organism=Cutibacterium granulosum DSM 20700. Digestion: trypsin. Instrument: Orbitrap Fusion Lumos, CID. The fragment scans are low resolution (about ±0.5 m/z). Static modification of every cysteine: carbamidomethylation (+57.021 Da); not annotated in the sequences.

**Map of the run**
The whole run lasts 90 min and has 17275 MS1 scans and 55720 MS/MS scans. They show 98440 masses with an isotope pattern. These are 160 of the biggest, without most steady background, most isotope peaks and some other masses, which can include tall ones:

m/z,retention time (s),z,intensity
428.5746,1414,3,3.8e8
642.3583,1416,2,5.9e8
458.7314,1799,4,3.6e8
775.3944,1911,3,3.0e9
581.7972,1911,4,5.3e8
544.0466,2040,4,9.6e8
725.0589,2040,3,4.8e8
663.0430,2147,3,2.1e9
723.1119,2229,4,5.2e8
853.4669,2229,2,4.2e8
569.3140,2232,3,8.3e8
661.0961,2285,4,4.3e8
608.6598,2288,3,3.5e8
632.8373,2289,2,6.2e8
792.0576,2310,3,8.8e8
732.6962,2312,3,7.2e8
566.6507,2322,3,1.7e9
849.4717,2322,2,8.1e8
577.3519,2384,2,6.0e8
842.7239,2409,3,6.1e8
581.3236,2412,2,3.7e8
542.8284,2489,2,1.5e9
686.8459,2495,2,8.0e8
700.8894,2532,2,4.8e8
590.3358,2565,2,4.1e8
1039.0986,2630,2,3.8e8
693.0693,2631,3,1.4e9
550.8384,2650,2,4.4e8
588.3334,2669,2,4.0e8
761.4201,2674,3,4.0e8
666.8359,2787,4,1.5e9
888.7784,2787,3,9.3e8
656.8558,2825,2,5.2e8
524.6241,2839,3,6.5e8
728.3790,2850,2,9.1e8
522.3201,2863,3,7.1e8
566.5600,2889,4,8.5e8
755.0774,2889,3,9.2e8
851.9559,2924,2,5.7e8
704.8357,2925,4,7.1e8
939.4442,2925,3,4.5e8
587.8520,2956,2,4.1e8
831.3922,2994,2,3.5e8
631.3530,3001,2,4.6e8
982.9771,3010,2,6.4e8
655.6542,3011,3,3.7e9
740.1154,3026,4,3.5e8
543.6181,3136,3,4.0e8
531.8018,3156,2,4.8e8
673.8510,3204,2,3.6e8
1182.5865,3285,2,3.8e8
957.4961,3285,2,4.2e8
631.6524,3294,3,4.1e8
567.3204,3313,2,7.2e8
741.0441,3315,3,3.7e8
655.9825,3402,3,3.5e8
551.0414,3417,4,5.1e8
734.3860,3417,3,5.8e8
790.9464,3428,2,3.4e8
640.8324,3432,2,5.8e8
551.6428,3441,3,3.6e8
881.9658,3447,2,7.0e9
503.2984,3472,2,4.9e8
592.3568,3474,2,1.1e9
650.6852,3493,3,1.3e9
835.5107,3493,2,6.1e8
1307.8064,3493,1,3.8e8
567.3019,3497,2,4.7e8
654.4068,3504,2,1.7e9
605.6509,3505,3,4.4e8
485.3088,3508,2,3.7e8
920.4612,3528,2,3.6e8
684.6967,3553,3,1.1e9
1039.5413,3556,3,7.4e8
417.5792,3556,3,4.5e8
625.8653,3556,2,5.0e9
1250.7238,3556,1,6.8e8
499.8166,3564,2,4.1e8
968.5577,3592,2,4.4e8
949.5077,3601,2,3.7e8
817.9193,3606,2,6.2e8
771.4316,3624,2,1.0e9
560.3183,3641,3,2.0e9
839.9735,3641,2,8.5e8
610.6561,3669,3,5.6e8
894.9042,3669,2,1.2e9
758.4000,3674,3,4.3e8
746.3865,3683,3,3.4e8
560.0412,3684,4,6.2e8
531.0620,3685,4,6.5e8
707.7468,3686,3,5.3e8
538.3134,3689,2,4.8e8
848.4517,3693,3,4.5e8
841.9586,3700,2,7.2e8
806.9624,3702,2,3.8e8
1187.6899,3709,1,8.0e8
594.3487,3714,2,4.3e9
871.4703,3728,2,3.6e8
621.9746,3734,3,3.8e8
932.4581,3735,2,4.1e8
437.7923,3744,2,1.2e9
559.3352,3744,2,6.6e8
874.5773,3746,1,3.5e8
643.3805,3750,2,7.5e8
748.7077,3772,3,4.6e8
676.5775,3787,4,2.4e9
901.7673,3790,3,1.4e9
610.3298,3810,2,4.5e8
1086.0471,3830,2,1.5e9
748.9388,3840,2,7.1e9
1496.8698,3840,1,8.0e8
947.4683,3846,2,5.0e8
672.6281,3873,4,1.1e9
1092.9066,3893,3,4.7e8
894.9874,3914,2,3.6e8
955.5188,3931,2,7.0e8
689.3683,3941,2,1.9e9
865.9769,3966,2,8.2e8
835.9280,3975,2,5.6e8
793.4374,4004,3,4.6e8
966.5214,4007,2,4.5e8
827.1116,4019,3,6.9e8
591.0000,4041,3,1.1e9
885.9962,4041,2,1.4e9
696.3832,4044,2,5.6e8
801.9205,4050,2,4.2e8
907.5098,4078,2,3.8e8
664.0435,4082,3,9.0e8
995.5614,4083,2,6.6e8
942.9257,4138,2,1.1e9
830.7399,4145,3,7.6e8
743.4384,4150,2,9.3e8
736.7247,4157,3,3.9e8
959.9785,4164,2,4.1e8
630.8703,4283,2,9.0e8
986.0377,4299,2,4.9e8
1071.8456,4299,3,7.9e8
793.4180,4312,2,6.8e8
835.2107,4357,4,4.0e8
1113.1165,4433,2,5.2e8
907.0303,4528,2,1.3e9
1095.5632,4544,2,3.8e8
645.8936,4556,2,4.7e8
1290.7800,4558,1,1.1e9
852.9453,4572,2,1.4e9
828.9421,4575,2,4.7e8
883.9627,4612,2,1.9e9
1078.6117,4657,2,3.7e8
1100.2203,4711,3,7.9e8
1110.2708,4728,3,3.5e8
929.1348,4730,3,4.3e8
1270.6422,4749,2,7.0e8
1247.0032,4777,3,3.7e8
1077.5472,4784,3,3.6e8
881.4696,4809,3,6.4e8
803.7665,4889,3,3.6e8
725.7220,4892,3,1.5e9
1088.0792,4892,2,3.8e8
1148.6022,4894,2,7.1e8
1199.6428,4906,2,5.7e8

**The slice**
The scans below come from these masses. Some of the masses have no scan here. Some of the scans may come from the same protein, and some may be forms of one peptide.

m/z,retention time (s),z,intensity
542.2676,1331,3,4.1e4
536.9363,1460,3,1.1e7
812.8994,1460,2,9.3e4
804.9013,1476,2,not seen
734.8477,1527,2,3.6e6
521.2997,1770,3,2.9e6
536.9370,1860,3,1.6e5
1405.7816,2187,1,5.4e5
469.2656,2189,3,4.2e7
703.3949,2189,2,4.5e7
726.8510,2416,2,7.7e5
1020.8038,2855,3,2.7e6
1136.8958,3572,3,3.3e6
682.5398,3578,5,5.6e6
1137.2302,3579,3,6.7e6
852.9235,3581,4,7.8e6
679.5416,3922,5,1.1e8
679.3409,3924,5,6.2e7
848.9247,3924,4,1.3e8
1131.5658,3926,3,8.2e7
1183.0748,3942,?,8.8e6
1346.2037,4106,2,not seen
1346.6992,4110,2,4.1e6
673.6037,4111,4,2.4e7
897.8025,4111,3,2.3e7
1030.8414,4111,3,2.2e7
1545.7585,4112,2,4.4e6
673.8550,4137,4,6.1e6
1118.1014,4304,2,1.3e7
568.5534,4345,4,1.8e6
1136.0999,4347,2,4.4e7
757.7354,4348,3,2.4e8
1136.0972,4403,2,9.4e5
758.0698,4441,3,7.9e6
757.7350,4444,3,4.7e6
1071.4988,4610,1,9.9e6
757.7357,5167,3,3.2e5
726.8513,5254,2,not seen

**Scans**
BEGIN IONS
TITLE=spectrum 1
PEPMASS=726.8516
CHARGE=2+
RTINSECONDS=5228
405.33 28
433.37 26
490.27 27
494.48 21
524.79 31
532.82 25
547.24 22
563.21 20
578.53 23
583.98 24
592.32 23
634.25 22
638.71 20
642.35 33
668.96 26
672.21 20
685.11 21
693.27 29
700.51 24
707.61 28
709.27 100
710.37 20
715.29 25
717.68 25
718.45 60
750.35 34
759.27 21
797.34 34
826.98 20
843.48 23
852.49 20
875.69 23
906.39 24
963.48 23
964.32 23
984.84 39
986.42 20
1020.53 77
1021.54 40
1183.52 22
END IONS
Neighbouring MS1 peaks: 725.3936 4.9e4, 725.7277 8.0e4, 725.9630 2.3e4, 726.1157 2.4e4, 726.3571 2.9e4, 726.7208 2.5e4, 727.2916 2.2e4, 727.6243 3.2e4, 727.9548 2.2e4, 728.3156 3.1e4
Fragment ions: 405.33 [a4], 433.37 [b4], 490.27 [b5], 547.24 [b6], 563.21 [y5], 592.32 [y12++], 634.25 [y6], 906.39 [y9], 963.48 [y10], 1020.53 [y11], 1183.52 [y12]
Interpretation: VAVYGGGNTAMDAAR, 99%

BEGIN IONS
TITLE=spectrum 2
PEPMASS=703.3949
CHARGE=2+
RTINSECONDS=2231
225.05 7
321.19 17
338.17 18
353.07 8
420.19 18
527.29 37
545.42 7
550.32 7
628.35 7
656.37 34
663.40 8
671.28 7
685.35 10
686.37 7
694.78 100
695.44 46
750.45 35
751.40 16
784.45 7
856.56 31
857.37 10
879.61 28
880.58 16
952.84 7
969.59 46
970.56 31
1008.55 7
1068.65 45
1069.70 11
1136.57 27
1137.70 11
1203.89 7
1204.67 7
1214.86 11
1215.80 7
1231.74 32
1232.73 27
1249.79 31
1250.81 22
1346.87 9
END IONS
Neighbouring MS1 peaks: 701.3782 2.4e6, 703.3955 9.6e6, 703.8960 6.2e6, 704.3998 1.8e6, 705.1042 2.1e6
Fragment ions: 321.19 [y2-NH3], 338.17 [y2], 527.29 [b5], 550.32 [y4], 628.35 [a6], 656.37 [b6], 663.40 [y5], 694.78 [parent-H2O++], 750.45 [y6], 751.40 [y6 isotope], 856.56 [b8], 857.37 [b8 isotope], 879.61 [y7], 880.58 [y7 isotope], 969.59 [b9], 970.56 [b9 isotope], 1008.55 [y8], 1068.65 [b10], 1069.70 [b10 isotope], 1136.57 [y10], 1137.70 [y10 isotope], 1231.74 [b11], 1249.79 [y11], 1250.81 [y11 isotope]
Interpretation: RLGAEESIIVYR, 99%

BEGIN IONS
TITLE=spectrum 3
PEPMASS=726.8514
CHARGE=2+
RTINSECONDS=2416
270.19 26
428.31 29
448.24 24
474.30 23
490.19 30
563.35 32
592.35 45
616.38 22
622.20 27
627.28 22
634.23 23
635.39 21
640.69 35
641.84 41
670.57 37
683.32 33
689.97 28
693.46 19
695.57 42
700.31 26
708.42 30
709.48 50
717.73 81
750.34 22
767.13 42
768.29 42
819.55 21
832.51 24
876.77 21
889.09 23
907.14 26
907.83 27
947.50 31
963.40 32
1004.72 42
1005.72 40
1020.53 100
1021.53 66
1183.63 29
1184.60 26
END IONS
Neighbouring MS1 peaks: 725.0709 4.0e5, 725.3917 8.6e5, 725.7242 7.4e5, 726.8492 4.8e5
The same precursor as scan 1, but 47 min earlier. The peaks in common include scan 1's b5, y5, y6, y10, y11, y12 and y12++.
Fragment ions: 270.19 [b3], 490.19 [b5], 563.35 [y5], 592.35 [y12++], 616.38 [y6-H2O], 634.23 [y6], 641.84 [y13++], 700.31 [b8-H2O], 717.73 [parent-H2O++], 819.55 [b9], 832.51 [y8-NH3], 963.40 [y10], 1020.53 [y11], 1183.63 [y12], 1184.60 [y12 isotope]
Interpretation: VAVYGGGNTAMDAAR, 99%

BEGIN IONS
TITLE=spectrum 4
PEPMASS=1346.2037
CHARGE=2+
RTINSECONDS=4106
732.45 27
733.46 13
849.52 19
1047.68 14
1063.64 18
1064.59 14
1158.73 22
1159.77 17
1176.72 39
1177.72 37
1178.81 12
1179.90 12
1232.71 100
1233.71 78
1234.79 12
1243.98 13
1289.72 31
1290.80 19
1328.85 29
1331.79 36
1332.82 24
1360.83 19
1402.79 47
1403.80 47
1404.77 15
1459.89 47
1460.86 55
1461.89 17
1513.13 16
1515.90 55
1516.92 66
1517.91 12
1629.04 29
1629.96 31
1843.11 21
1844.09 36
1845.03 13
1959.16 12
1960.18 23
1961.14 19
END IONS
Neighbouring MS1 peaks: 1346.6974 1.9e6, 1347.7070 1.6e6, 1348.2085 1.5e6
Fragment ions: 732.45 [y6], 733.46 [y6 isotope], 849.52 [b7], 1047.68 [y9], 1063.64 [b9], 1064.59 [b9 isotope], 1158.73 [b10-H2O], 1176.72 [b10], 1232.71 [y11], 1233.71 [y11 isotope], 1289.72 [b11], 1290.80 [b11 isotope], 1331.79 [y12], 1332.82 [y12 isotope], 1360.83 [b12], 1402.79 [y13], 1403.80 [y13 isotope], 1459.89 [b13], 1515.90 [y14], 1516.92 [b14], 1517.91 [b14 isotope], 1629.04 [y15], 1629.96 [y15 isotope], 1843.11 [y17], 1960.18 [b18], 1961.14 [b18 isotope]
Interpretation: YEKLEADTLILAVGQEADTSFLHK, 90%

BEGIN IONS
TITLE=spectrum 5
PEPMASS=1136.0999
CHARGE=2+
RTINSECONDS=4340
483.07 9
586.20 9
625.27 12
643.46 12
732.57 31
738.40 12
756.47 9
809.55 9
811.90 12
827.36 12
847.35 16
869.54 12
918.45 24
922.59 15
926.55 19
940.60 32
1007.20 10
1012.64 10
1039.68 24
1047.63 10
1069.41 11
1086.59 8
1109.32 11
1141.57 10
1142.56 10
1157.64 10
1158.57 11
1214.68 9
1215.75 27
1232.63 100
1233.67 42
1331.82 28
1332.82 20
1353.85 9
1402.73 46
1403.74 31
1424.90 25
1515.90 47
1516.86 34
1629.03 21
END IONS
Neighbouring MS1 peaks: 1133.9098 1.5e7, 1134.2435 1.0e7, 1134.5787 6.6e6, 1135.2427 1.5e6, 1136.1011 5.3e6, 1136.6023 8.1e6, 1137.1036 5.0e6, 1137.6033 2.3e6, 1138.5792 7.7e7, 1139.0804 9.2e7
Against scan 4, the neutral mass is about 420.21 Da lighter. Recurring here: scan 4's y6, y9, y11, y12, y13, y14 and y15. Moved by the same mass: scan 4's b9 to 643.46 (b6 here), b10 to 756.47 (b7 here), b11 to 869.54 (b8 here), b12 to 940.60 (b9 here), b13 to 1039.68 (b10 here).
Fragment ions: 625.27 [b6-H2O], 643.46 [b6], 732.57 [y6], 738.40 [b7-H2O], 756.47 [b7], 847.35 [y7], 869.54 [b8], 918.45 [y8], 922.59 [b9-H2O], 940.60 [b9], 1039.68 [b10], 1047.63 [y9], 1157.64 [y10-H2O], 1158.57 [y10-NH3], 1214.68 [y11-H2O], 1232.63 [y11], 1233.67 [y11 isotope], 1331.82 [y12], 1332.82 [y12 isotope], 1353.85 [b13], 1402.73 [y13], 1403.74 [y13 isotope], 1424.90 [b14], 1515.90 [y14], 1516.86 [y14 isotope], 1629.03 [y15]
Interpretation: LEADTLILAVGQEADTSFLHK, 90%

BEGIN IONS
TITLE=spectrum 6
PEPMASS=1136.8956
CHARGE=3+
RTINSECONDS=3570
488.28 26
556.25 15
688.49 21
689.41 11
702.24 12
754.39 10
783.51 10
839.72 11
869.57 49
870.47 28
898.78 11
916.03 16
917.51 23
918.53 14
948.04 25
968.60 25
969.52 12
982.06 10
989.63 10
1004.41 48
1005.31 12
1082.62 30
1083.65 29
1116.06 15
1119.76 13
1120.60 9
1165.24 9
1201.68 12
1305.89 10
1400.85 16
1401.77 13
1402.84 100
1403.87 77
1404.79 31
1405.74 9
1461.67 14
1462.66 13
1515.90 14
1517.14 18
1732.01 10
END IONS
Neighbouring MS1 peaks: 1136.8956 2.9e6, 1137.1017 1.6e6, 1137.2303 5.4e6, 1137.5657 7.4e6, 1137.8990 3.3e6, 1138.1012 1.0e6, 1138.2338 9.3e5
Fragment ions: 488.28 [y4], 556.25 [b4], 688.49 [y6], 689.41 [y6 isotope], 702.24 [y14++ or b18+++], 754.39 [b6], 839.72 [b14++], 869.57 [b7], 870.47 [b7 isotope], 917.51 [y9], 918.53 [y9 isotope], 968.60 [b8], 969.52 [b8 isotope], 1004.41 [b17++], 1082.62 [b9], 1305.89 [y13], 1400.85 [b12-NH3], 1401.77 [b12-NH3 isotope], 1402.84 [y14], 1403.87 [y14 isotope], 1461.67 [b27++], 1515.90 [y15], 1732.01 [y17]
Interpretation: FRHDVVDVNPHTLM(ox)TDIPGIFAGGDTVPSER, 90%

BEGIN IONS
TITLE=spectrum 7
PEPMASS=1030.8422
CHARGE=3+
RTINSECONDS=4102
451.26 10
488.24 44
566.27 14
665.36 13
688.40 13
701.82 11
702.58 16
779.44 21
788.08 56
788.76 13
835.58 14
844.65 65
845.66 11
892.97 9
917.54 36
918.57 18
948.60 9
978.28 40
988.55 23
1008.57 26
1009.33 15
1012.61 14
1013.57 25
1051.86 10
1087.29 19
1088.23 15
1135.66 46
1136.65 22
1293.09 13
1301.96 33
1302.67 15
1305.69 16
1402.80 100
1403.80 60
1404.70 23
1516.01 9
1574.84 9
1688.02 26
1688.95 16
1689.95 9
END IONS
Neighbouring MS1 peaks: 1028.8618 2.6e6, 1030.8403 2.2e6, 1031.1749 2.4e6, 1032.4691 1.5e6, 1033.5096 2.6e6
Fragment ions: 451.26 [b4], 488.24 [y4], 566.27 [b5], 665.36 [b6], 688.40 [y6], 701.82 [y14++ or b19+++], 779.44 [b7], 788.08 [b14++], 844.65 [b15++], 892.97 [b16++], 917.54 [y9], 918.57 [y9 isotope], 978.28 [b18++], 988.55 [y10], 1013.57 [b9], 1051.86 [b19++], 1087.29 [b20++], 1135.66 [y11], 1136.65 [y11 isotope], 1301.96 [b25++], 1305.69 [y13], 1402.80 [y14], 1403.80 [y14 isotope], 1574.84 [b14], 1688.02 [b15], 1688.95 [b15 isotope]
Interpretation: HDVVDVNPHTLMTDIPGIFAGGDTVPSER isolated at M+1, 90%

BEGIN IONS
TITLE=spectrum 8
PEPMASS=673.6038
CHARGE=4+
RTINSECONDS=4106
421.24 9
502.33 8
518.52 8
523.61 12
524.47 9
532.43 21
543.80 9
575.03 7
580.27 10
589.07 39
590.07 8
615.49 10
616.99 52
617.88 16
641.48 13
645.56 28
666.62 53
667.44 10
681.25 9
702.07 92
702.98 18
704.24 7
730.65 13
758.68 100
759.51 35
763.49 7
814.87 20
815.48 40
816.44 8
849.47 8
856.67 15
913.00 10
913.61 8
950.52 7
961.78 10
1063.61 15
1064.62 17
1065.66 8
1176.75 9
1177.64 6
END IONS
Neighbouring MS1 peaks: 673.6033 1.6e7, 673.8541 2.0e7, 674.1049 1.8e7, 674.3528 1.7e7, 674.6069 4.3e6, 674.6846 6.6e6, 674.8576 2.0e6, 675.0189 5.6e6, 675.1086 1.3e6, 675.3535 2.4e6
The same neutral mass as scan 4, at another charge and at about the same time. Shared peaks include that scan's b7, b9 and b10.
Fragment ions: 421.24 [b3], 532.43 [b9++], 543.80 [y15+++], 589.07 [b10++], 616.99 [y11++], 645.56 [b11++], 666.62 [y12++], 681.25 [b12++], 702.07 [y13++], 730.65 [b13++], 758.68 [y14++], 814.87 [y15++], 849.47 [b7], 913.00 [y17-H2O++], 950.52 [b8], 1063.61 [b9], 1176.75 [b10], 1177.64 [b10 isotope]
Interpretation: YEKLEADTLILAVGQEADTSFLHK, 90%

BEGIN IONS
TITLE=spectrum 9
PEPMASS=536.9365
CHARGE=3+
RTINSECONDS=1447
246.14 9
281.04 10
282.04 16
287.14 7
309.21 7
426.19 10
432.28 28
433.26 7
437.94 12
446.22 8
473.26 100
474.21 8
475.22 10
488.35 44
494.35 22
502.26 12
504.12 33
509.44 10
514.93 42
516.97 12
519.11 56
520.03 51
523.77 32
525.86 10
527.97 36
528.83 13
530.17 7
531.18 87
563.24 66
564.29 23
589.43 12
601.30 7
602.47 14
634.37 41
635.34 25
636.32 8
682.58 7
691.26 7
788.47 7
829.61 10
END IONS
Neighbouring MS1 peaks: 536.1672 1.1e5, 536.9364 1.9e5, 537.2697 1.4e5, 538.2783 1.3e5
Against scan 1, this peptide measures about 156.10 Da heavier. Shared peaks include scan 1's y5 and y6. Shifted by that mass: that scan's b4 to 589.43 (b5 here).
Fragment ions: 246.14 [y2], 309.21 [b3-H2O], 426.19 [b4], 432.28 [y4], 433.26 [y4 isotope], 437.94 [b9++], 488.35 [b10++], 514.93 [b11-H2O++], 523.77 [b11++], 531.18 [parent-H2O+++], 563.24 [y5], 564.29 [y5 isotope], 589.43 [b5], 634.37 [y6], 682.58 [b14++]
Interpretation: RVAVYGGGNTAMDAAR, 90%

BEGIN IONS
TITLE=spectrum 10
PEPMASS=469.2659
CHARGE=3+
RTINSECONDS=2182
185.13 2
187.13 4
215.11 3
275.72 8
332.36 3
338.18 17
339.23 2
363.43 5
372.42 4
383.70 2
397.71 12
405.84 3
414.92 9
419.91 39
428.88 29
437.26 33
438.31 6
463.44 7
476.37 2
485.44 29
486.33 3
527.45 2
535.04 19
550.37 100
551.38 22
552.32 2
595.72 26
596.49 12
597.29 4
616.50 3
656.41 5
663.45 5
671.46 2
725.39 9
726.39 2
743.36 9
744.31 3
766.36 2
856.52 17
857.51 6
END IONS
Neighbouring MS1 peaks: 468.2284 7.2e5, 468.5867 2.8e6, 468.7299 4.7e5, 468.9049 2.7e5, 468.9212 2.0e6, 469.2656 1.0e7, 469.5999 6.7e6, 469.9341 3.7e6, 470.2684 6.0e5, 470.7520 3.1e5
The same neutral mass as scan 2, at another charge. Recurring here: that scan's b5, b6, b8, y2, y4 and y5.
Fragment ions: 275.72 [y4++], 332.36 [y5++], 338.18 [y2], 372.42 [b7++], 419.91 [b8-H2O++], 428.88 [b8++], 437.26 [y3], 438.31 [y3 isotope], 476.37 [b9-H2O++], 485.44 [b9++], 527.45 [b5], 535.04 [b10++], 550.37 [y4], 551.38 [y4 isotope], 656.41 [b6], 663.45 [y5], 725.39 [b7-H2O], 743.36 [b7], 744.31 [b7 isotope], 856.52 [b8], 857.51 [b8 isotope]
Interpretation: RLGAEESIIVYR, 99%

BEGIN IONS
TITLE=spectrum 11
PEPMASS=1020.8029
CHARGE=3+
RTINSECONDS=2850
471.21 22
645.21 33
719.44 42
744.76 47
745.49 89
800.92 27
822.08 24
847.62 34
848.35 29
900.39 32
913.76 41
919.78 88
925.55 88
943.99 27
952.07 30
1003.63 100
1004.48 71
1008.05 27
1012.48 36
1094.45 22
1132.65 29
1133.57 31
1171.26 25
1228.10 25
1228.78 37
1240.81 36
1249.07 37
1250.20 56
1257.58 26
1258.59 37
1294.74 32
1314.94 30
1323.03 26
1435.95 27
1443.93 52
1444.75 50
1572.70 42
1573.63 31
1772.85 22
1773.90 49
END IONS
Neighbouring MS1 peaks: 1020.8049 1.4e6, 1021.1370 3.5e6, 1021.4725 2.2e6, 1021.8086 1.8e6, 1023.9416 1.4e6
Fragment ions: 645.21 [y10++], 719.44 [y5], 744.76 [y18+++ or y12++], 847.62 [y6], 900.39 [b9], 925.55 [y23+++ or b24+++], 952.07 [y15++], 1003.63 [y8], 1004.48 [y8 isotope], 1012.48 [b10-NH3], 1132.65 [y9], 1228.10 [b22-H2O++], 1257.58 [y21++], 1323.03 [y22++], 1435.95 [y24-H2O++], 1443.93 [b25++], 1572.70 [b14], 1573.63 [b14 isotope], 1772.85 [b16]
Interpretation: TADQMPANAEEREEAEREGVQMNWLR, 99%

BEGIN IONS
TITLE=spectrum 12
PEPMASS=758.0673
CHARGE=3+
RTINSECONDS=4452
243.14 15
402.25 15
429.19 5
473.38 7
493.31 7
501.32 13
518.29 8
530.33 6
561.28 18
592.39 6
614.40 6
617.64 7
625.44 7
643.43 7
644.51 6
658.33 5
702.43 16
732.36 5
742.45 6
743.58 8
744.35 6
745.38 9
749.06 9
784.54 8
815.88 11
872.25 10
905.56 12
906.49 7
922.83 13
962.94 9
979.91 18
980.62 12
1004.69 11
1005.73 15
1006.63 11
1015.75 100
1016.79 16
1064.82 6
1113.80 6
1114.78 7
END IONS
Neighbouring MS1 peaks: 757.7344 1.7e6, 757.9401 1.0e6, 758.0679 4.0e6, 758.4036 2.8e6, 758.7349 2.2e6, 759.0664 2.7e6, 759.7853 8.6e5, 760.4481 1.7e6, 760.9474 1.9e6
Fragment ions: 243.14 [b2], 429.19 [b4], 530.33 [b5], 614.40 [y5-NH3], 617.64 [y11++], 625.44 [b6-H2O], 643.43 [b6], 702.43 [y13++], 732.36 [y6], 815.88 [y15++], 872.25 [y16++], 922.83 [y17++], 979.91 [y18++], 1015.75 [y19++]
Interpretation: LEADTLILAVGQ(deam)EADTSFLHK, 80%; other, 20%

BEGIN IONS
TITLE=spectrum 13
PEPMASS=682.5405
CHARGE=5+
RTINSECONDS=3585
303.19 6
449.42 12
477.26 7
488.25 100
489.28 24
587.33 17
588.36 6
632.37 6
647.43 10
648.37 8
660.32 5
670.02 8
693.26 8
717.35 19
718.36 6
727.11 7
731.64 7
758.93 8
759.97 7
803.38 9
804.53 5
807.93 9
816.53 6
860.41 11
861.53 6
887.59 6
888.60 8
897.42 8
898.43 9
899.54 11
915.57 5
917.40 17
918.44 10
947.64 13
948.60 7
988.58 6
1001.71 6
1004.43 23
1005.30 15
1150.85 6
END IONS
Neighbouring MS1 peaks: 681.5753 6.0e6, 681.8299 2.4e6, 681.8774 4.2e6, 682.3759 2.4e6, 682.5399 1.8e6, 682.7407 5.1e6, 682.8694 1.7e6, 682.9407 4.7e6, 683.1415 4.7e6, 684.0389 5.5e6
The same neutral mass as scan 6, at another charge and at about the same time. Recurring here: scan 6's b17++, y4 and y9.
Fragment ions: 488.25 [y4], 489.28 [y4 isotope], 587.33 [y5], 588.36 [y5 isotope], 670.02 [b17+++], 803.38 [y7], 804.53 [y7 isotope], 860.41 [y8], 861.53 [y8 isotope], 917.40 [y9], 918.44 [y9 isotope], 947.64 [b16++], 988.58 [y10], 1004.43 [b17++]
Interpretation: FRHDVVDVNPHTLM(ox)TDIPGIFAGGDTVPSER, 90%

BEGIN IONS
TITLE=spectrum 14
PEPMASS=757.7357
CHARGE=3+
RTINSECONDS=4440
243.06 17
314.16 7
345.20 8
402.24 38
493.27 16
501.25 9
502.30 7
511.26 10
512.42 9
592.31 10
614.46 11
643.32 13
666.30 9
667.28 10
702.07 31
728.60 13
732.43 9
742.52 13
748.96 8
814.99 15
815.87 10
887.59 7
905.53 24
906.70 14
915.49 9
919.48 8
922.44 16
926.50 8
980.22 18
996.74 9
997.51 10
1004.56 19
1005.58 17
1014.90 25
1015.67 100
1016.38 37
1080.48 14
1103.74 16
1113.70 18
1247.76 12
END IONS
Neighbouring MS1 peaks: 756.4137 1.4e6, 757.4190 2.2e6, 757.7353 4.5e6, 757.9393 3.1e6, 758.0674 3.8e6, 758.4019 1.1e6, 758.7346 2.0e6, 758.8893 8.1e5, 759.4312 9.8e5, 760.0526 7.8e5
Against scan 8, this peptide measures about 420.20 Da lighter. Recurring here: that scan's y12++, y13++ and y15++. Shifted by that mass: scan 8's b9 to 643.32 (b6 here).
Fragment ions: 243.06 [b2], 314.16 [b3], 511.26 [b10-H2O++], 643.32 [b6], 666.30 [y12++], 702.07 [y13++], 732.43 [y6], 814.99 [y15++], 922.44 [b9-H2O or y17++], 1014.90 [y19++]
Interpretation: LEADTLILAVGQEADTSFLHK, 90%

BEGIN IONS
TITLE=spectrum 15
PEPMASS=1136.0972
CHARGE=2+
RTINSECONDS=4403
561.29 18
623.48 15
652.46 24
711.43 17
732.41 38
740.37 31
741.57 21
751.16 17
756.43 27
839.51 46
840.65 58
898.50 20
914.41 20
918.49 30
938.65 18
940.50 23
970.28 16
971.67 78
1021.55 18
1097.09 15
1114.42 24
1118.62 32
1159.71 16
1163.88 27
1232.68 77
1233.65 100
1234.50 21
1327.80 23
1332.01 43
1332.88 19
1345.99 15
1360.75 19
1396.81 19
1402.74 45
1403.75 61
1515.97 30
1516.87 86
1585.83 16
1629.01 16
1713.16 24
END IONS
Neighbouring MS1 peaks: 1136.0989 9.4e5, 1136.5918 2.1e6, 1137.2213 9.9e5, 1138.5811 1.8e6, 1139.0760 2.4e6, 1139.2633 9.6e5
The same precursor as scan 5. Shared peaks include that scan's b7, b9, y6, y8, y11, y13, y14 and y15.
Fragment ions: 732.41 [y6], 756.43 [b7], 918.49 [y8], 940.50 [b9], 1021.55 [b10-H2O], 1232.68 [y11], 1396.81 [a14], 1402.74 [y13], 1515.97 [y14], 1629.01 [y15]
Interpretation: LEADTLILAVGQEADTSFLHK, 90%

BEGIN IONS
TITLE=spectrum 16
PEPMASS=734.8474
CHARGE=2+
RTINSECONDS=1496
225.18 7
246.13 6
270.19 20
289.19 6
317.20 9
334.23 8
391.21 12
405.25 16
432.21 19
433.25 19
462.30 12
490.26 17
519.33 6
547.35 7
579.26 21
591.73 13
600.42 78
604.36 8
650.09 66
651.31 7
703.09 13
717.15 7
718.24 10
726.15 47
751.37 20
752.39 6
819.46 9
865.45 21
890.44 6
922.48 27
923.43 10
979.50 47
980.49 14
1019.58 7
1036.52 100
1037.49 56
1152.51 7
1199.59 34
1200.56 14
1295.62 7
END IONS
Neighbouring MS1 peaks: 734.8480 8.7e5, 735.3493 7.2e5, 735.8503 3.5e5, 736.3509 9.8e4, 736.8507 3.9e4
Compared with scan 1, this peptide measures about 15.99 Da heavier. Shared peaks include scan 1's b4, b5 and b6. Shifted by that mass: scan 1's y5 to 579.26, y9 to 922.48, y10 to 979.50, y11 to 1036.52, y12 to 1199.59.
Fragment ions: 246.13 [y2], 270.19 [b3], 317.20 [y3], 405.25 [a4], 432.21 [y4], 433.25 [b4], 462.30 [a5], 490.26 [b5], 519.33 [a6], 547.35 [b6], 579.26 [y5], 600.42 [y12++], 604.36 [b7], 650.09 [y13++], 718.24 [b8], 726.15 [parent-H2O++], 751.37 [y7], 752.39 [y7 isotope], 819.46 [b9], 865.45 [y8], 890.44 [b10], 922.48 [y9], 923.43 [y9 isotope], 979.50 [y10], 980.49 [y10 isotope], 1036.52 [y11], 1152.51 [b12], 1199.59 [y12], 1200.56 [y12 isotope]
Interpretation: VAVYGGGNTAM(ox)DAAR, 99%

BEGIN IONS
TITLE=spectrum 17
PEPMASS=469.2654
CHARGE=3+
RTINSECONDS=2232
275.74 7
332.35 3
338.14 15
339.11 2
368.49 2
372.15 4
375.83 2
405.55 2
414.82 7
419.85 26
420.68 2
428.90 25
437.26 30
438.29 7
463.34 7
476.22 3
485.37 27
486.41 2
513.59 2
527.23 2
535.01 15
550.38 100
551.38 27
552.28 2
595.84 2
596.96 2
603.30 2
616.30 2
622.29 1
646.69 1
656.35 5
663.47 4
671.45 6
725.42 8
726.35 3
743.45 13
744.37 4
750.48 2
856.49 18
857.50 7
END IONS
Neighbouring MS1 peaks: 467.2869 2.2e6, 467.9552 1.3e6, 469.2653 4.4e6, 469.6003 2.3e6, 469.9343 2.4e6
The same neutral mass as scan 2, at another charge and at about the same time. Recurring here: that scan's b5, b6, b8, y2, y4, y5 and y6.
Fragment ions: 275.74 [y4++], 332.35 [y5++], 338.14 [y2], 372.15 [b7++], 419.85 [b8-H2O++], 428.90 [b8++], 437.26 [y3], 438.29 [y3 isotope], 485.37 [b9++], 527.23 [b5], 535.01 [b10++], 550.38 [y4], 551.38 [y4 isotope], 656.35 [b6], 663.47 [y5], 725.42 [b7-H2O], 743.45 [b7], 744.37 [b7 isotope], 750.48 [y6], 856.49 [b8], 857.50 [b8 isotope]
Interpretation: RLGAEESIIVYR, 99%

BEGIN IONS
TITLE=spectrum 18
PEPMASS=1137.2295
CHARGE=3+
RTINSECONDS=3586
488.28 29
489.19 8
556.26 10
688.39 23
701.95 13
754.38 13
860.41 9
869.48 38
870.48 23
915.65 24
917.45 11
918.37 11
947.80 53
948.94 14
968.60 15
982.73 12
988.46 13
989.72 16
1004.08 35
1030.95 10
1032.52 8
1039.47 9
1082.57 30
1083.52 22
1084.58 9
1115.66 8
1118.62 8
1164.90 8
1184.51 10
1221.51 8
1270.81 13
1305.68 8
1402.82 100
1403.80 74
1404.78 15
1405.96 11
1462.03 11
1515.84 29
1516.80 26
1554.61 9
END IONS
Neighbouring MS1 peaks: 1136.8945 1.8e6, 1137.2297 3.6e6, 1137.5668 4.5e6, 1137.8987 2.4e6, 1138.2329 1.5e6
Fragment ions: 488.28 [y4], 489.19 [y4 isotope], 556.26 [b4], 688.39 [y6], 754.38 [b6], 860.41 [y8], 869.48 [b7], 870.48 [b7 isotope], 917.45 [y9], 947.80 [b16++], 968.60 [b8], 988.46 [y10], 1004.08 [b17++], 1082.57 [b9], 1083.52 [b9 isotope], 1115.66 [y21++], 1118.62 [y11-NH3], 1221.51 [y23++], 1270.81 [y24++], 1305.68 [y13], 1402.82 [y14], 1403.80 [y14 isotope], 1515.84 [y15], 1516.80 [y15 isotope]
Interpretation: FRHDVVDVNPHTLM(ox)TDIPGIFAGGDTVPSER isolated at M+1, 80%; FRHDVVDVN(deam)PHTLM(ox)TDIPGIFAGGDTVPSER, 5%

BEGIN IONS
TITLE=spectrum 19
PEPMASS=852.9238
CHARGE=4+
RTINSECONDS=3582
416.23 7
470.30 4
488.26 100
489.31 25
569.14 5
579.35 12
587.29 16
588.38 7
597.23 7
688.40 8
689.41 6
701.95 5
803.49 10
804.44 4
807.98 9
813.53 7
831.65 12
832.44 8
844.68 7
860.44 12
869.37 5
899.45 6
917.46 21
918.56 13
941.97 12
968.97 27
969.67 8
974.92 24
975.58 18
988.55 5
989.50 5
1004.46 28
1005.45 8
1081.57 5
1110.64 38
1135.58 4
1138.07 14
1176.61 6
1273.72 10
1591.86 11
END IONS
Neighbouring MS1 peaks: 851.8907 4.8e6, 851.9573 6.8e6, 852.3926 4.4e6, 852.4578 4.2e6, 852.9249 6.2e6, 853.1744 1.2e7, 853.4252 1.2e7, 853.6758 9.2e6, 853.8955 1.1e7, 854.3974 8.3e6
Same neutral mass as scan 13, in a different charge state and at about the same time. Recurring here: that scan's b17++, y4, y5, y7, y8, y9 and y10.
Fragment ions: 470.30 [y4-H2O], 488.26 [y4], 489.31 [y4 isotope], 587.29 [y5], 588.38 [y5 isotope], 688.40 [y6], 803.49 [y7], 804.44 [y7 isotope], 831.65 [b22+++], 860.44 [y8], 869.37 [b7], 899.45 [y9-H2O], 917.46 [y9], 918.56 [y9 isotope], 974.92 [b27+++], 988.55 [y10], 1004.46 [b17++], 1135.58 [y11], 1138.07 [b20++]
Interpretation: FRHDVVDVNPHTLM(ox)TDIPGIFAGGDTVPSER, 90%

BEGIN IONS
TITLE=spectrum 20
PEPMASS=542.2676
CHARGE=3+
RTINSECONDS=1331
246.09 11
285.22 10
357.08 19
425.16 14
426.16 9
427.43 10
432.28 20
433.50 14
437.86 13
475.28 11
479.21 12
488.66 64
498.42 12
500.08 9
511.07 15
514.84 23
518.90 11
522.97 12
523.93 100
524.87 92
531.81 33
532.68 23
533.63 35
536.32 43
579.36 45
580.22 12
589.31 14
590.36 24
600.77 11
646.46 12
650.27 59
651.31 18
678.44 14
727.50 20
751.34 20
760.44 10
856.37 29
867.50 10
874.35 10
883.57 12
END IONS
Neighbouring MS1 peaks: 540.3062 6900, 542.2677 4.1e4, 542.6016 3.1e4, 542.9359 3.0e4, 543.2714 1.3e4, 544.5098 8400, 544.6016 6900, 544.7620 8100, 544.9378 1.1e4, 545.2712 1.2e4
Relative to scan 9, the neutral mass is about 15.99 Da heavier. Shared peaks include that scan's b5, b9++, b10++, b11++, y2 and y4. Shifted by that mass: scan 9's y5 to 579.36, y6 to 650.27.
Fragment ions: 246.09 [y2], 432.28 [y4], 437.86 [b9++], 479.21 [b10-H2O++], 488.66 [b10++], 514.84 [b11-H2O++], 518.90 [y11++], 523.93 [b11++], 536.32 [parent-H2O+++], 579.36 [y5], 580.22 [y5 isotope], 589.31 [b5], 650.27 [y6], 651.31 [y6 isotope], 751.34 [y7], 760.44 [b8], 874.35 [b9]
Interpretation: RVAVYGGGNTAM(ox)DAAR, 99%

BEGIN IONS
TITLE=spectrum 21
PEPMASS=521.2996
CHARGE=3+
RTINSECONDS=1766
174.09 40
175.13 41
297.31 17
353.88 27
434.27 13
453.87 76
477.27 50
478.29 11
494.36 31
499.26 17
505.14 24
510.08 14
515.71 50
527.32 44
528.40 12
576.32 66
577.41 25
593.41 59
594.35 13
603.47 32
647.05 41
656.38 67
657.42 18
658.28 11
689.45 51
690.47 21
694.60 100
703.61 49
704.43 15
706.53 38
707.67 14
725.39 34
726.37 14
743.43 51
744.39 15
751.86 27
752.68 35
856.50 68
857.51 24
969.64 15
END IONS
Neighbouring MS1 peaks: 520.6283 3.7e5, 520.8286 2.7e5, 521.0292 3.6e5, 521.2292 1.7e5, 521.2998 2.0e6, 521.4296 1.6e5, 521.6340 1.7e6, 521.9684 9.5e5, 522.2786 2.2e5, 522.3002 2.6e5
Relative to scan 10, the neutral mass is about 156.10 Da heavier. Recurring here: that scan's b5, b6, b7 and b8. Shifted by that mass, divided by the ion's charge: that scan's y2 to 494.36 (y3 here), y3 to 593.41 (y4 here), y4 to 706.53 (y5 here), y4++ to 353.88 (y5++ here).
Fragment ions: 175.13 [y1], 353.88 [y5++], 453.87 [y7++], 494.36 [y3], 515.71 [parent-H2O+++], 527.32 [b5], 528.40 [b5 isotope], 593.41 [y4], 594.35 [y4 isotope], 647.05 [y11++], 656.38 [b6], 657.42 [b6 isotope], 694.60 [b12++], 703.61 [y12++], 706.53 [y5], 707.67 [y5 isotope], 743.43 [b7], 744.39 [b7 isotope], 856.50 [b8], 857.51 [b8 isotope], 969.64 [b9]
Interpretation: RLGAEESIIVYRR, 99%

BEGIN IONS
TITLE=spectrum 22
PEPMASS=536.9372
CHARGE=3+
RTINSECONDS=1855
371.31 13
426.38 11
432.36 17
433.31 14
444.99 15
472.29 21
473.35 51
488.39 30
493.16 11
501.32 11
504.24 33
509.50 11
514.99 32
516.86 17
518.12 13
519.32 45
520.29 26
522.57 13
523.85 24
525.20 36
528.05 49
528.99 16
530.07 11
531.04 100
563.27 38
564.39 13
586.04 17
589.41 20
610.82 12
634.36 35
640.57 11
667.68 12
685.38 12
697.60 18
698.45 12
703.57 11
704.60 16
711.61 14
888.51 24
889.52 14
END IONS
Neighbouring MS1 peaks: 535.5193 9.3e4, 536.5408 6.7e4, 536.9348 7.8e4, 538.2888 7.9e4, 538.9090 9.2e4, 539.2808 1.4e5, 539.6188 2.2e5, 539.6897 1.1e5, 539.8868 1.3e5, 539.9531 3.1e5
Same precursor as scan 9, but 7 min later. Recurring here: scan 9's b4, b10++, b11++, y4, y5 and y6.
Fragment ions: 426.38 [b4], 432.36 [y4], 488.39 [b10++], 514.99 [b11-H2O++], 523.85 [b11++], 531.04 [parent-H2O+++], 563.27 [y5], 564.39 [y5 isotope], 589.41 [b5 or b12++], 634.36 [y6], 685.38 [b7-H2O], 703.57 [b7]
Interpretation: RVAVYGGGNTAMDAAR, 90%

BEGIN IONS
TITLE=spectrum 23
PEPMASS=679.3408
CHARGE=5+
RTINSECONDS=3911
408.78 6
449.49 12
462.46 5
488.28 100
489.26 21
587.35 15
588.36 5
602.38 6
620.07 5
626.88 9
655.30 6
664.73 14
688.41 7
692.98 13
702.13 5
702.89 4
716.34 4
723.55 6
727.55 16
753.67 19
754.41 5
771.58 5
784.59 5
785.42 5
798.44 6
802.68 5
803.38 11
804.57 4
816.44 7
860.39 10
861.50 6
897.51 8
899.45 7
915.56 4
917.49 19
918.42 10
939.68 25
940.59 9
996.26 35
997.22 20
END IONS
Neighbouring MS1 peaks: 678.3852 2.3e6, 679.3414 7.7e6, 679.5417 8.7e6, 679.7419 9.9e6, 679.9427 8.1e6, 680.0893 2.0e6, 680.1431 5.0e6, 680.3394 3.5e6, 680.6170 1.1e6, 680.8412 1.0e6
Against scan 6, the neutral mass is about 16.00 Da lighter. Recurring here: that scan's b6, y4, y6 and y9. Shifted by that mass, divided by the ion's charge: that scan's b17++ to 996.26.
Fragment ions: 488.28 [y4], 489.26 [y4 isotope], 587.35 [y5], 588.36 [y5 isotope], 626.88 [b16+++], 655.30 [b5], 664.73 [b17+++], 688.41 [y6], 753.67 [b20+++], 754.41 [b6], 785.42 [y7-H2O], 803.38 [y7], 804.57 [y7 isotope], 860.39 [y8], 861.50 [y8 isotope], 899.45 [y9-H2O], 917.49 [y9], 918.42 [y9 isotope], 939.68 [b16++], 996.26 [b17++]
Interpretation: FRHDVVDVNPHTLMTDIPGIFAGGDTVPSER, 90%

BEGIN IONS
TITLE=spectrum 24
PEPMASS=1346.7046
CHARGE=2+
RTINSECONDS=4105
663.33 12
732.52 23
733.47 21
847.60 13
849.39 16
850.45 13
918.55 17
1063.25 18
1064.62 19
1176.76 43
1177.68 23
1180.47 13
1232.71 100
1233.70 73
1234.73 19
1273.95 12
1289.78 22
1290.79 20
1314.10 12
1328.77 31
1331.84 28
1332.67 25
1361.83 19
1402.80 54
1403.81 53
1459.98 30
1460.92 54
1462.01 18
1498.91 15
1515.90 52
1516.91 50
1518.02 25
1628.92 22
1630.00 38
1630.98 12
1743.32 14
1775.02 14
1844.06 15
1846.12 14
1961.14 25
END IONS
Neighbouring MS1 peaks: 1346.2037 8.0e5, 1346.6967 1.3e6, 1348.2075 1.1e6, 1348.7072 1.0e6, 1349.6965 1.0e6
Fragment ions: 663.33 [b5], 732.52 [y6], 847.60 [y7], 849.39 [b7], 918.55 [y8], 1176.76 [b10], 1177.68 [b10 isotope], 1232.71 [y11], 1233.70 [y11 isotope], 1289.78 [b11], 1290.79 [b11 isotope], 1331.84 [y12], 1332.67 [y12 isotope], 1402.80 [y13], 1403.81 [y13 isotope], 1459.98 [b13], 1498.91 [b14-H2O], 1515.90 [y14], 1628.92 [y15]
Interpretation: YEKLEADTLILAVGQEADTSFLHK isolated at M+1, 80%; YEKLEADTLILAVGQ(deam)EADTSFLHK, 10%

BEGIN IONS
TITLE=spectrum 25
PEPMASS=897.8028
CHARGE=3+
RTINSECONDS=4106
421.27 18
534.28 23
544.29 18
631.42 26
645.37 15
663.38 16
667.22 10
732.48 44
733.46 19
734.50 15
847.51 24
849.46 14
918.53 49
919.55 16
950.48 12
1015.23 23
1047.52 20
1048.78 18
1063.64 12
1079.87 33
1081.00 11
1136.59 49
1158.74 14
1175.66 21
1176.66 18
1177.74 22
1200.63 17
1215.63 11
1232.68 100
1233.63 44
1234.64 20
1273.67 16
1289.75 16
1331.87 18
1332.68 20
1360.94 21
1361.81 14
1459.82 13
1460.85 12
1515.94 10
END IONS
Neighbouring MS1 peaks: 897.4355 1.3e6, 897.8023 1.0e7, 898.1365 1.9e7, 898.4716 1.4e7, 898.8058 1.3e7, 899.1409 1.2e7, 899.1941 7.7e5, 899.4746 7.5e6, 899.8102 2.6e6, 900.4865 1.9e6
Same neutral mass as scan 8, at another charge and at about the same time. Recurring here: scan 8's b3, b7, b8 and b9.
Fragment ions: 421.27 [b3], 534.28 [b4], 544.29 [y4], 631.42 [y5], 645.37 [b5-H2O or b11++], 663.38 [b5], 732.48 [y6], 733.46 [y6 isotope], 847.51 [y7], 849.46 [b7], 918.53 [y8], 919.55 [y8 isotope], 950.48 [b8], 1015.23 [y19++], 1047.52 [y9], 1063.64 [b9], 1079.87 [y20++], 1136.59 [y21++], 1158.74 [b10-H2O or y10-NH3], 1175.66 [y10], 1200.63 [y22++], 1215.63 [y11-NH3], 1232.68 [y11], 1233.63 [y11 isotope], 1289.75 [b11], 1360.94 [b12], 1361.81 [b12 isotope], 1459.82 [b13], 1460.85 [b13 isotope], 1515.94 [y14]
Interpretation: YEKLEADTLILAVGQEADTSFLHK, 99%

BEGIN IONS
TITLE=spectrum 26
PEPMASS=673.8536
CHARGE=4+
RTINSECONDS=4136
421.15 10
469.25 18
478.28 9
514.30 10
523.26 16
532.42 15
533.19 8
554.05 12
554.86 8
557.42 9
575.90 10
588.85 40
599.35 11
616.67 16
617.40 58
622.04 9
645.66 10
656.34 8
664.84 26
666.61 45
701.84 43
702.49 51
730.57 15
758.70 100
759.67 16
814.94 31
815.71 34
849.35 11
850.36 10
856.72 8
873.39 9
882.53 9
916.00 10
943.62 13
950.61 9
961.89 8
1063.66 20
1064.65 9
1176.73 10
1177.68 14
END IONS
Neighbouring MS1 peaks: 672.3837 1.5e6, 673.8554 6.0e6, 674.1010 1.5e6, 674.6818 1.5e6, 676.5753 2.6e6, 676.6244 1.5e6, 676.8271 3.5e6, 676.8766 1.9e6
Fragment ions: 421.15 [b3], 532.42 [b9++], 645.66 [b11++], 666.61 [y12++], 701.84 [y13++], 730.57 [b13++], 758.70 [y14++], 814.94 [y15++], 849.35 [b7 or b23+++], 950.61 [b8], 1063.66 [b9], 1064.65 [b9 isotope], 1176.73 [b10]
Interpretation: YEKLEADTLILAVGQEADTSFLHK isolated at M+1, 90%

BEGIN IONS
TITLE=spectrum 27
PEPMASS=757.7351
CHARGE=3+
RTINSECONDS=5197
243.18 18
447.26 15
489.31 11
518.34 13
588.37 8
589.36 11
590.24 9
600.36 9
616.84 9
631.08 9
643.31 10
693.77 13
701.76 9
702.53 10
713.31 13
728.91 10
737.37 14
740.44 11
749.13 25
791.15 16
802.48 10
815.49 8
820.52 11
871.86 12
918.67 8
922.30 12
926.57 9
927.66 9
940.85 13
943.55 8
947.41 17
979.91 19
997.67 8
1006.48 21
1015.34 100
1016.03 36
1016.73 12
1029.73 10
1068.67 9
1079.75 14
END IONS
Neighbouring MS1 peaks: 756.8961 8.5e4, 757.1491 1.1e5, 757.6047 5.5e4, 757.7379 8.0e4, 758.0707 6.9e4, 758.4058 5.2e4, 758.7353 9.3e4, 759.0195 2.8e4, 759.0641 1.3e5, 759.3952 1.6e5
Same precursor as scan 14, but 13 min later. Recurring here: that scan's b2, b6, y13++ and y19++.
Fragment ions: 243.18 [b2], 588.37 [y10++], 616.84 [y11++], 643.31 [b6], 701.76 [y13++], 713.31 [b14++], 871.86 [y16++], 918.67 [y8], 922.30 [y17++], 979.91 [y18++], 1015.34 [y19++], 1079.75 [y20++]
Interpretation: LEADTLILAVGQEADTSFLHK, 99%

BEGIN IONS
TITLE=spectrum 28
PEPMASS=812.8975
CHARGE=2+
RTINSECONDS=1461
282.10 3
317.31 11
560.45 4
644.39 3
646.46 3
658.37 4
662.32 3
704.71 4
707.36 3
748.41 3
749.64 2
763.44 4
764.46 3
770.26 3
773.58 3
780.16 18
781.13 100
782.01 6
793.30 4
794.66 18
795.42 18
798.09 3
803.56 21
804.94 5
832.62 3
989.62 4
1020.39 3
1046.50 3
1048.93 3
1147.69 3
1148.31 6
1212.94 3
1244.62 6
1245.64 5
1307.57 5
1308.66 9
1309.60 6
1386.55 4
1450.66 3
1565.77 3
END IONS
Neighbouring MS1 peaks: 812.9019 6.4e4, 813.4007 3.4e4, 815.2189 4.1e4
Relative to scan 16, this peptide measures about 156.10 Da heavier. Shared peaks include that scan's y3. Shifted by that mass: that scan's b5 to 646.46 (b6 here), b10 to 1046.50 (b11 here), b12 to 1308.66 (b13 here).
Fragment ions: 317.31 [y3], 646.46 [b6], 803.56 [parent-H2O++], 1046.50 [b11], 1308.66 [b13], 1309.60 [b13 isotope]
Interpretation: RVAVYGGGNTAM(ox)DAAR, 90%

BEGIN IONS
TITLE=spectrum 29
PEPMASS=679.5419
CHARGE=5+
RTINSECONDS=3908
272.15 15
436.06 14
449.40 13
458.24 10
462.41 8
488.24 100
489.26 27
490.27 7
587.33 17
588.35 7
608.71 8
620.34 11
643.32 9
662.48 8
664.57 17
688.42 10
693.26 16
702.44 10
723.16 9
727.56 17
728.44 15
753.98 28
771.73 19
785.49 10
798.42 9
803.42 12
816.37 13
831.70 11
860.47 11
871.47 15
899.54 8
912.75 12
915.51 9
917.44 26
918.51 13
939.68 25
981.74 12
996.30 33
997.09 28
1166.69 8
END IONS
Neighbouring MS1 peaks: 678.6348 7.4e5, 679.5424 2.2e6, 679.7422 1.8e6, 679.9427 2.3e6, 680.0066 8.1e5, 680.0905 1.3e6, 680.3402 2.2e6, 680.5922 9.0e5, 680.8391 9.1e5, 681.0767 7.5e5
Fragment ions: 488.24 [y4], 489.26 [y4 isotope], 587.33 [y5], 588.35 [y5 isotope], 664.57 [b17+++], 688.42 [y6], 803.42 [y7], 816.37 [y16++], 831.70 [b14++], 860.47 [y8], 899.54 [y9-H2O], 917.44 [y9], 918.51 [y9 isotope], 939.68 [b16++], 996.30 [b17++]
Interpretation: FRHDVVDVNPHTLMTDIPGIFAGGDTVPSER isolated at M+1, 85%; other, 15%

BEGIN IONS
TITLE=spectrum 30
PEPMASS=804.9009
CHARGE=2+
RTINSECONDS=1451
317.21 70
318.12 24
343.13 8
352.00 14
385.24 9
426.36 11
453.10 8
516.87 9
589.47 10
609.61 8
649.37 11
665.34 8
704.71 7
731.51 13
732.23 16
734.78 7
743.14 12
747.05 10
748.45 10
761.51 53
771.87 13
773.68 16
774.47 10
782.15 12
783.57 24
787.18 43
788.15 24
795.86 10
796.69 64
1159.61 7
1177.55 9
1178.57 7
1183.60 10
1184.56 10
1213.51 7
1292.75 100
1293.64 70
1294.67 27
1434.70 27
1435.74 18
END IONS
Fragment ions: 317.21 [y3], 426.36 [b4], 589.47 [b5], 795.86 [parent-H2O++], 1159.61 [b12-H2O], 1177.55 [b12], 1178.57 [b12 isotope], 1183.60 [y12], 1184.56 [y12 isotope], 1292.75 [b13], 1293.64 [b13 isotope], 1434.70 [b15]
Interpretation: RVAVYGGGNTAMDAAR, 90%

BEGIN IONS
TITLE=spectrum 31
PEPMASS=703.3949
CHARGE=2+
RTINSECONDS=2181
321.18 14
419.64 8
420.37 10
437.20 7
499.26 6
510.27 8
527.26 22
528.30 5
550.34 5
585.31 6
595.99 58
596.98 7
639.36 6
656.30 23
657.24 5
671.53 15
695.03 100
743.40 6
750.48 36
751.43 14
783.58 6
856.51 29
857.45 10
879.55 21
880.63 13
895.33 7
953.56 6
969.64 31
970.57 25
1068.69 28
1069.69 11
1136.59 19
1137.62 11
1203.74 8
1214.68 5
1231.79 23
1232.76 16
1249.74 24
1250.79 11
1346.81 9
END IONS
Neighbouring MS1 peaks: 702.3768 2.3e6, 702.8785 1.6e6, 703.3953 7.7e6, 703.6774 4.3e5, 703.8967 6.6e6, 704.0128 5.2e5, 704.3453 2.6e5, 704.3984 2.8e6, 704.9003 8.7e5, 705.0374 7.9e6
The same precursor as scan 2. The peaks in common include scan 2's b9, b10, b11, y4, y6, y7, y10 and y11.
Fragment ions: 321.18 [y2-NH3], 420.37 [y3-NH3 or b8-NH3++], 437.20 [y3], 499.26 [a5], 510.27 [b5-NH3], 527.26 [b5], 528.30 [b5 isotope], 550.34 [y4], 639.36 [b6-NH3], 656.30 [b6], 657.24 [b6 isotope], 743.40 [b7], 750.48 [y6], 751.43 [y6 isotope], 856.51 [b8], 857.45 [b8 isotope], 879.55 [y7], 880.63 [y7 isotope], 969.64 [b9], 970.57 [b9 isotope], 1068.69 [b10], 1069.69 [b10 isotope], 1136.59 [y10], 1137.62 [y10 isotope], 1203.74 [a11], 1214.68 [b11-NH3], 1231.79 [b11], 1232.76 [b11 isotope], 1249.74 [y11], 1250.79 [y11 isotope]
Interpretation: RLGAEESIIVYR, 99%

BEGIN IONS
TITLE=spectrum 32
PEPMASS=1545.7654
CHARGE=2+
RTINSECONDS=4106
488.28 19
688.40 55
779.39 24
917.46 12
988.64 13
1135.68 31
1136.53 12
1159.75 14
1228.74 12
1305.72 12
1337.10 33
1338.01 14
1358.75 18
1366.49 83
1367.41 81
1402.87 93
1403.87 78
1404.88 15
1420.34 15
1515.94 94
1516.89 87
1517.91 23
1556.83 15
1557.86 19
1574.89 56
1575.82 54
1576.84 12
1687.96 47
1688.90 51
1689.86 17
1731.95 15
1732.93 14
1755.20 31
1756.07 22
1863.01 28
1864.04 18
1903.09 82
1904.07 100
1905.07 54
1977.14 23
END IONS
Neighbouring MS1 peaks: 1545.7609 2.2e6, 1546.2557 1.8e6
Fragment ions: 488.28 [y4], 688.40 [y6], 779.39 [b7], 917.46 [y9], 988.64 [y10], 1135.68 [y11], 1136.53 [y11 isotope], 1305.72 [y13], 1358.75 [b12], 1402.87 [y14], 1403.87 [y14 isotope], 1515.94 [y15], 1516.89 [y15 isotope], 1556.83 [b14-H2O], 1557.86 [b14-NH3], 1574.89 [b14], 1575.82 [b14 isotope], 1687.96 [b15], 1688.90 [b15 isotope], 1731.95 [y17], 1732.93 [y17 isotope], 1863.01 [y18], 1864.04 [y18 isotope]
Interpretation: HDVVDVNPHTLMTDIPGIFAGGDTVPSER isolated at M+1, 90%

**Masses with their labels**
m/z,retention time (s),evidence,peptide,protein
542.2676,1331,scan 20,RVAVYGGGNTAM(ox)DAAR,dihydrouracil dehydrogenase (NAD(+)) (U1GK06)
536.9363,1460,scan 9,RVAVYGGGNTAMDAAR,dihydrouracil dehydrogenase (NAD(+)) (U1GK06)
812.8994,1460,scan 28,RVAVYGGGNTAM(ox)DAAR,dihydrouracil dehydrogenase (NAD(+)) (U1GK06)
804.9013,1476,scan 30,RVAVYGGGNTAMDAAR,dihydrouracil dehydrogenase (NAD(+)) (U1GK06)
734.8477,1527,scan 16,VAVYGGGNTAM(ox)DAAR,dihydrouracil dehydrogenase (NAD(+)) (U1GK06)
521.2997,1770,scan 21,RLGAEESIIVYRR,dihydrouracil dehydrogenase (NAD(+)) (U1GK06)
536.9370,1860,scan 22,RVAVYGGGNTAMDAAR,dihydrouracil dehydrogenase (NAD(+)) (U1GK06)
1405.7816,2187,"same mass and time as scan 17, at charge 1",RLGAEESIIVYR,dihydrouracil dehydrogenase (NAD(+)) (U1GK06)
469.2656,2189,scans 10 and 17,RLGAEESIIVYR,dihydrouracil dehydrogenase (NAD(+)) (U1GK06)
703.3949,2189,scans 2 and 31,RLGAEESIIVYR,dihydrouracil dehydrogenase (NAD(+)) (U1GK06)
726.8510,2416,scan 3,VAVYGGGNTAMDAAR,dihydrouracil dehydrogenase (NAD(+)) (U1GK06)
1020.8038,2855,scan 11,TADQMPANAEEREEAEREGVQMNWLR,dihydrouracil dehydrogenase (NAD(+)) (U1GK06)
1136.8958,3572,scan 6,FRHDVVDVNPHTLM(ox)TDIPGIFAGGDTVPSER,dihydrouracil dehydrogenase (NAD(+)) (U1GK06)
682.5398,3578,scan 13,FRHDVVDVNPHTLM(ox)TDIPGIFAGGDTVPSER,dihydrouracil dehydrogenase (NAD(+)) (U1GK06)
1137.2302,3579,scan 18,FRHDVVDVNPHTLM(ox)TDIPGIFAGGDTVPSER isolated at M+1 (uncertain),dihydrouracil dehydrogenase (NAD(+)) (U1GK06)
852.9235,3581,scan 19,FRHDVVDVNPHTLM(ox)TDIPGIFAGGDTVPSER,dihydrouracil dehydrogenase (NAD(+)) (U1GK06)
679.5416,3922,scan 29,FRHDVVDVNPHTLMTDIPGIFAGGDTVPSER isolated at M+1,dihydrouracil dehydrogenase (NAD(+)) (U1GK06)
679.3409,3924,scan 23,FRHDVVDVNPHTLMTDIPGIFAGGDTVPSER,dihydrouracil dehydrogenase (NAD(+)) (U1GK06)
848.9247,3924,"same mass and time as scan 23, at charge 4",FRHDVVDVNPHTLMTDIPGIFAGGDTVPSER,dihydrouracil dehydrogenase (NAD(+)) (U1GK06)
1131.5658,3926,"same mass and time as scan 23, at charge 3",FRHDVVDVNPHTLMTDIPGIFAGGDTVPSER,dihydrouracil dehydrogenase (NAD(+)) (U1GK06)
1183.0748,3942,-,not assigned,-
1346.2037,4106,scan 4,YEKLEADTLILAVGQEADTSFLHK,dihydrouracil dehydrogenase (NAD(+)) (U1GK06)
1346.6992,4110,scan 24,YEKLEADTLILAVGQEADTSFLHK isolated at M+1 (uncertain),dihydrouracil dehydrogenase (NAD(+)) (U1GK06)
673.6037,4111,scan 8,YEKLEADTLILAVGQEADTSFLHK,dihydrouracil dehydrogenase (NAD(+)) (U1GK06)
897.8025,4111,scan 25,YEKLEADTLILAVGQEADTSFLHK,dihydrouracil dehydrogenase (NAD(+)) (U1GK06)
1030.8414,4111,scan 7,HDVVDVNPHTLMTDIPGIFAGGDTVPSER isolated at M+1,dihydrouracil dehydrogenase (NAD(+)) (U1GK06)
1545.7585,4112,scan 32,HDVVDVNPHTLMTDIPGIFAGGDTVPSER isolated at M+1,dihydrouracil dehydrogenase (NAD(+)) (U1GK06)
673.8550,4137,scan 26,YEKLEADTLILAVGQEADTSFLHK isolated at M+1,dihydrouracil dehydrogenase (NAD(+)) (U1GK06)
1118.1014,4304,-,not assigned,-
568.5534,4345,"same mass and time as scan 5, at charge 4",LEADTLILAVGQEADTSFLHK,dihydrouracil dehydrogenase (NAD(+)) (U1GK06)
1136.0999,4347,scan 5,LEADTLILAVGQEADTSFLHK,dihydrouracil dehydrogenase (NAD(+)) (U1GK06)
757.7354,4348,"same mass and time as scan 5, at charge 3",LEADTLILAVGQEADTSFLHK,dihydrouracil dehydrogenase (NAD(+)) (U1GK06)
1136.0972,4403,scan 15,LEADTLILAVGQEADTSFLHK,dihydrouracil dehydrogenase (NAD(+)) (U1GK06)
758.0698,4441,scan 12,LEADTLILAVGQ(deam)EADTSFLHK (uncertain),"dihydrouracil dehydrogenase (NAD(+)) (U1GK06), if the peptide is right"
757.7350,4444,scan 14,LEADTLILAVGQEADTSFLHK,dihydrouracil dehydrogenase (NAD(+)) (U1GK06)
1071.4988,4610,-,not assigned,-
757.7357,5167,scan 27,LEADTLILAVGQEADTSFLHK,dihydrouracil dehydrogenase (NAD(+)) (U1GK06)
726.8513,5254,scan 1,VAVYGGGNTAMDAAR,dihydrouracil dehydrogenase (NAD(+)) (U1GK06)

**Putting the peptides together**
- Scans 1, 2, 3, 4, 5, 6, 7, 8, 9, 10, 11, 13, 14, 15, 16, 17, 18, 19, 20, 21, 22, 23, 24, 25, 26, 27, 28, 29, 30, 31 and 32: 9 peptides of dihydrouracil dehydrogenase (NAD(+)) (H641_03827, U1GK06). These scans cover residues 272-287, 291-329, 357-380 and 386-416 of its 594 residues. Scan 12 may belong here too.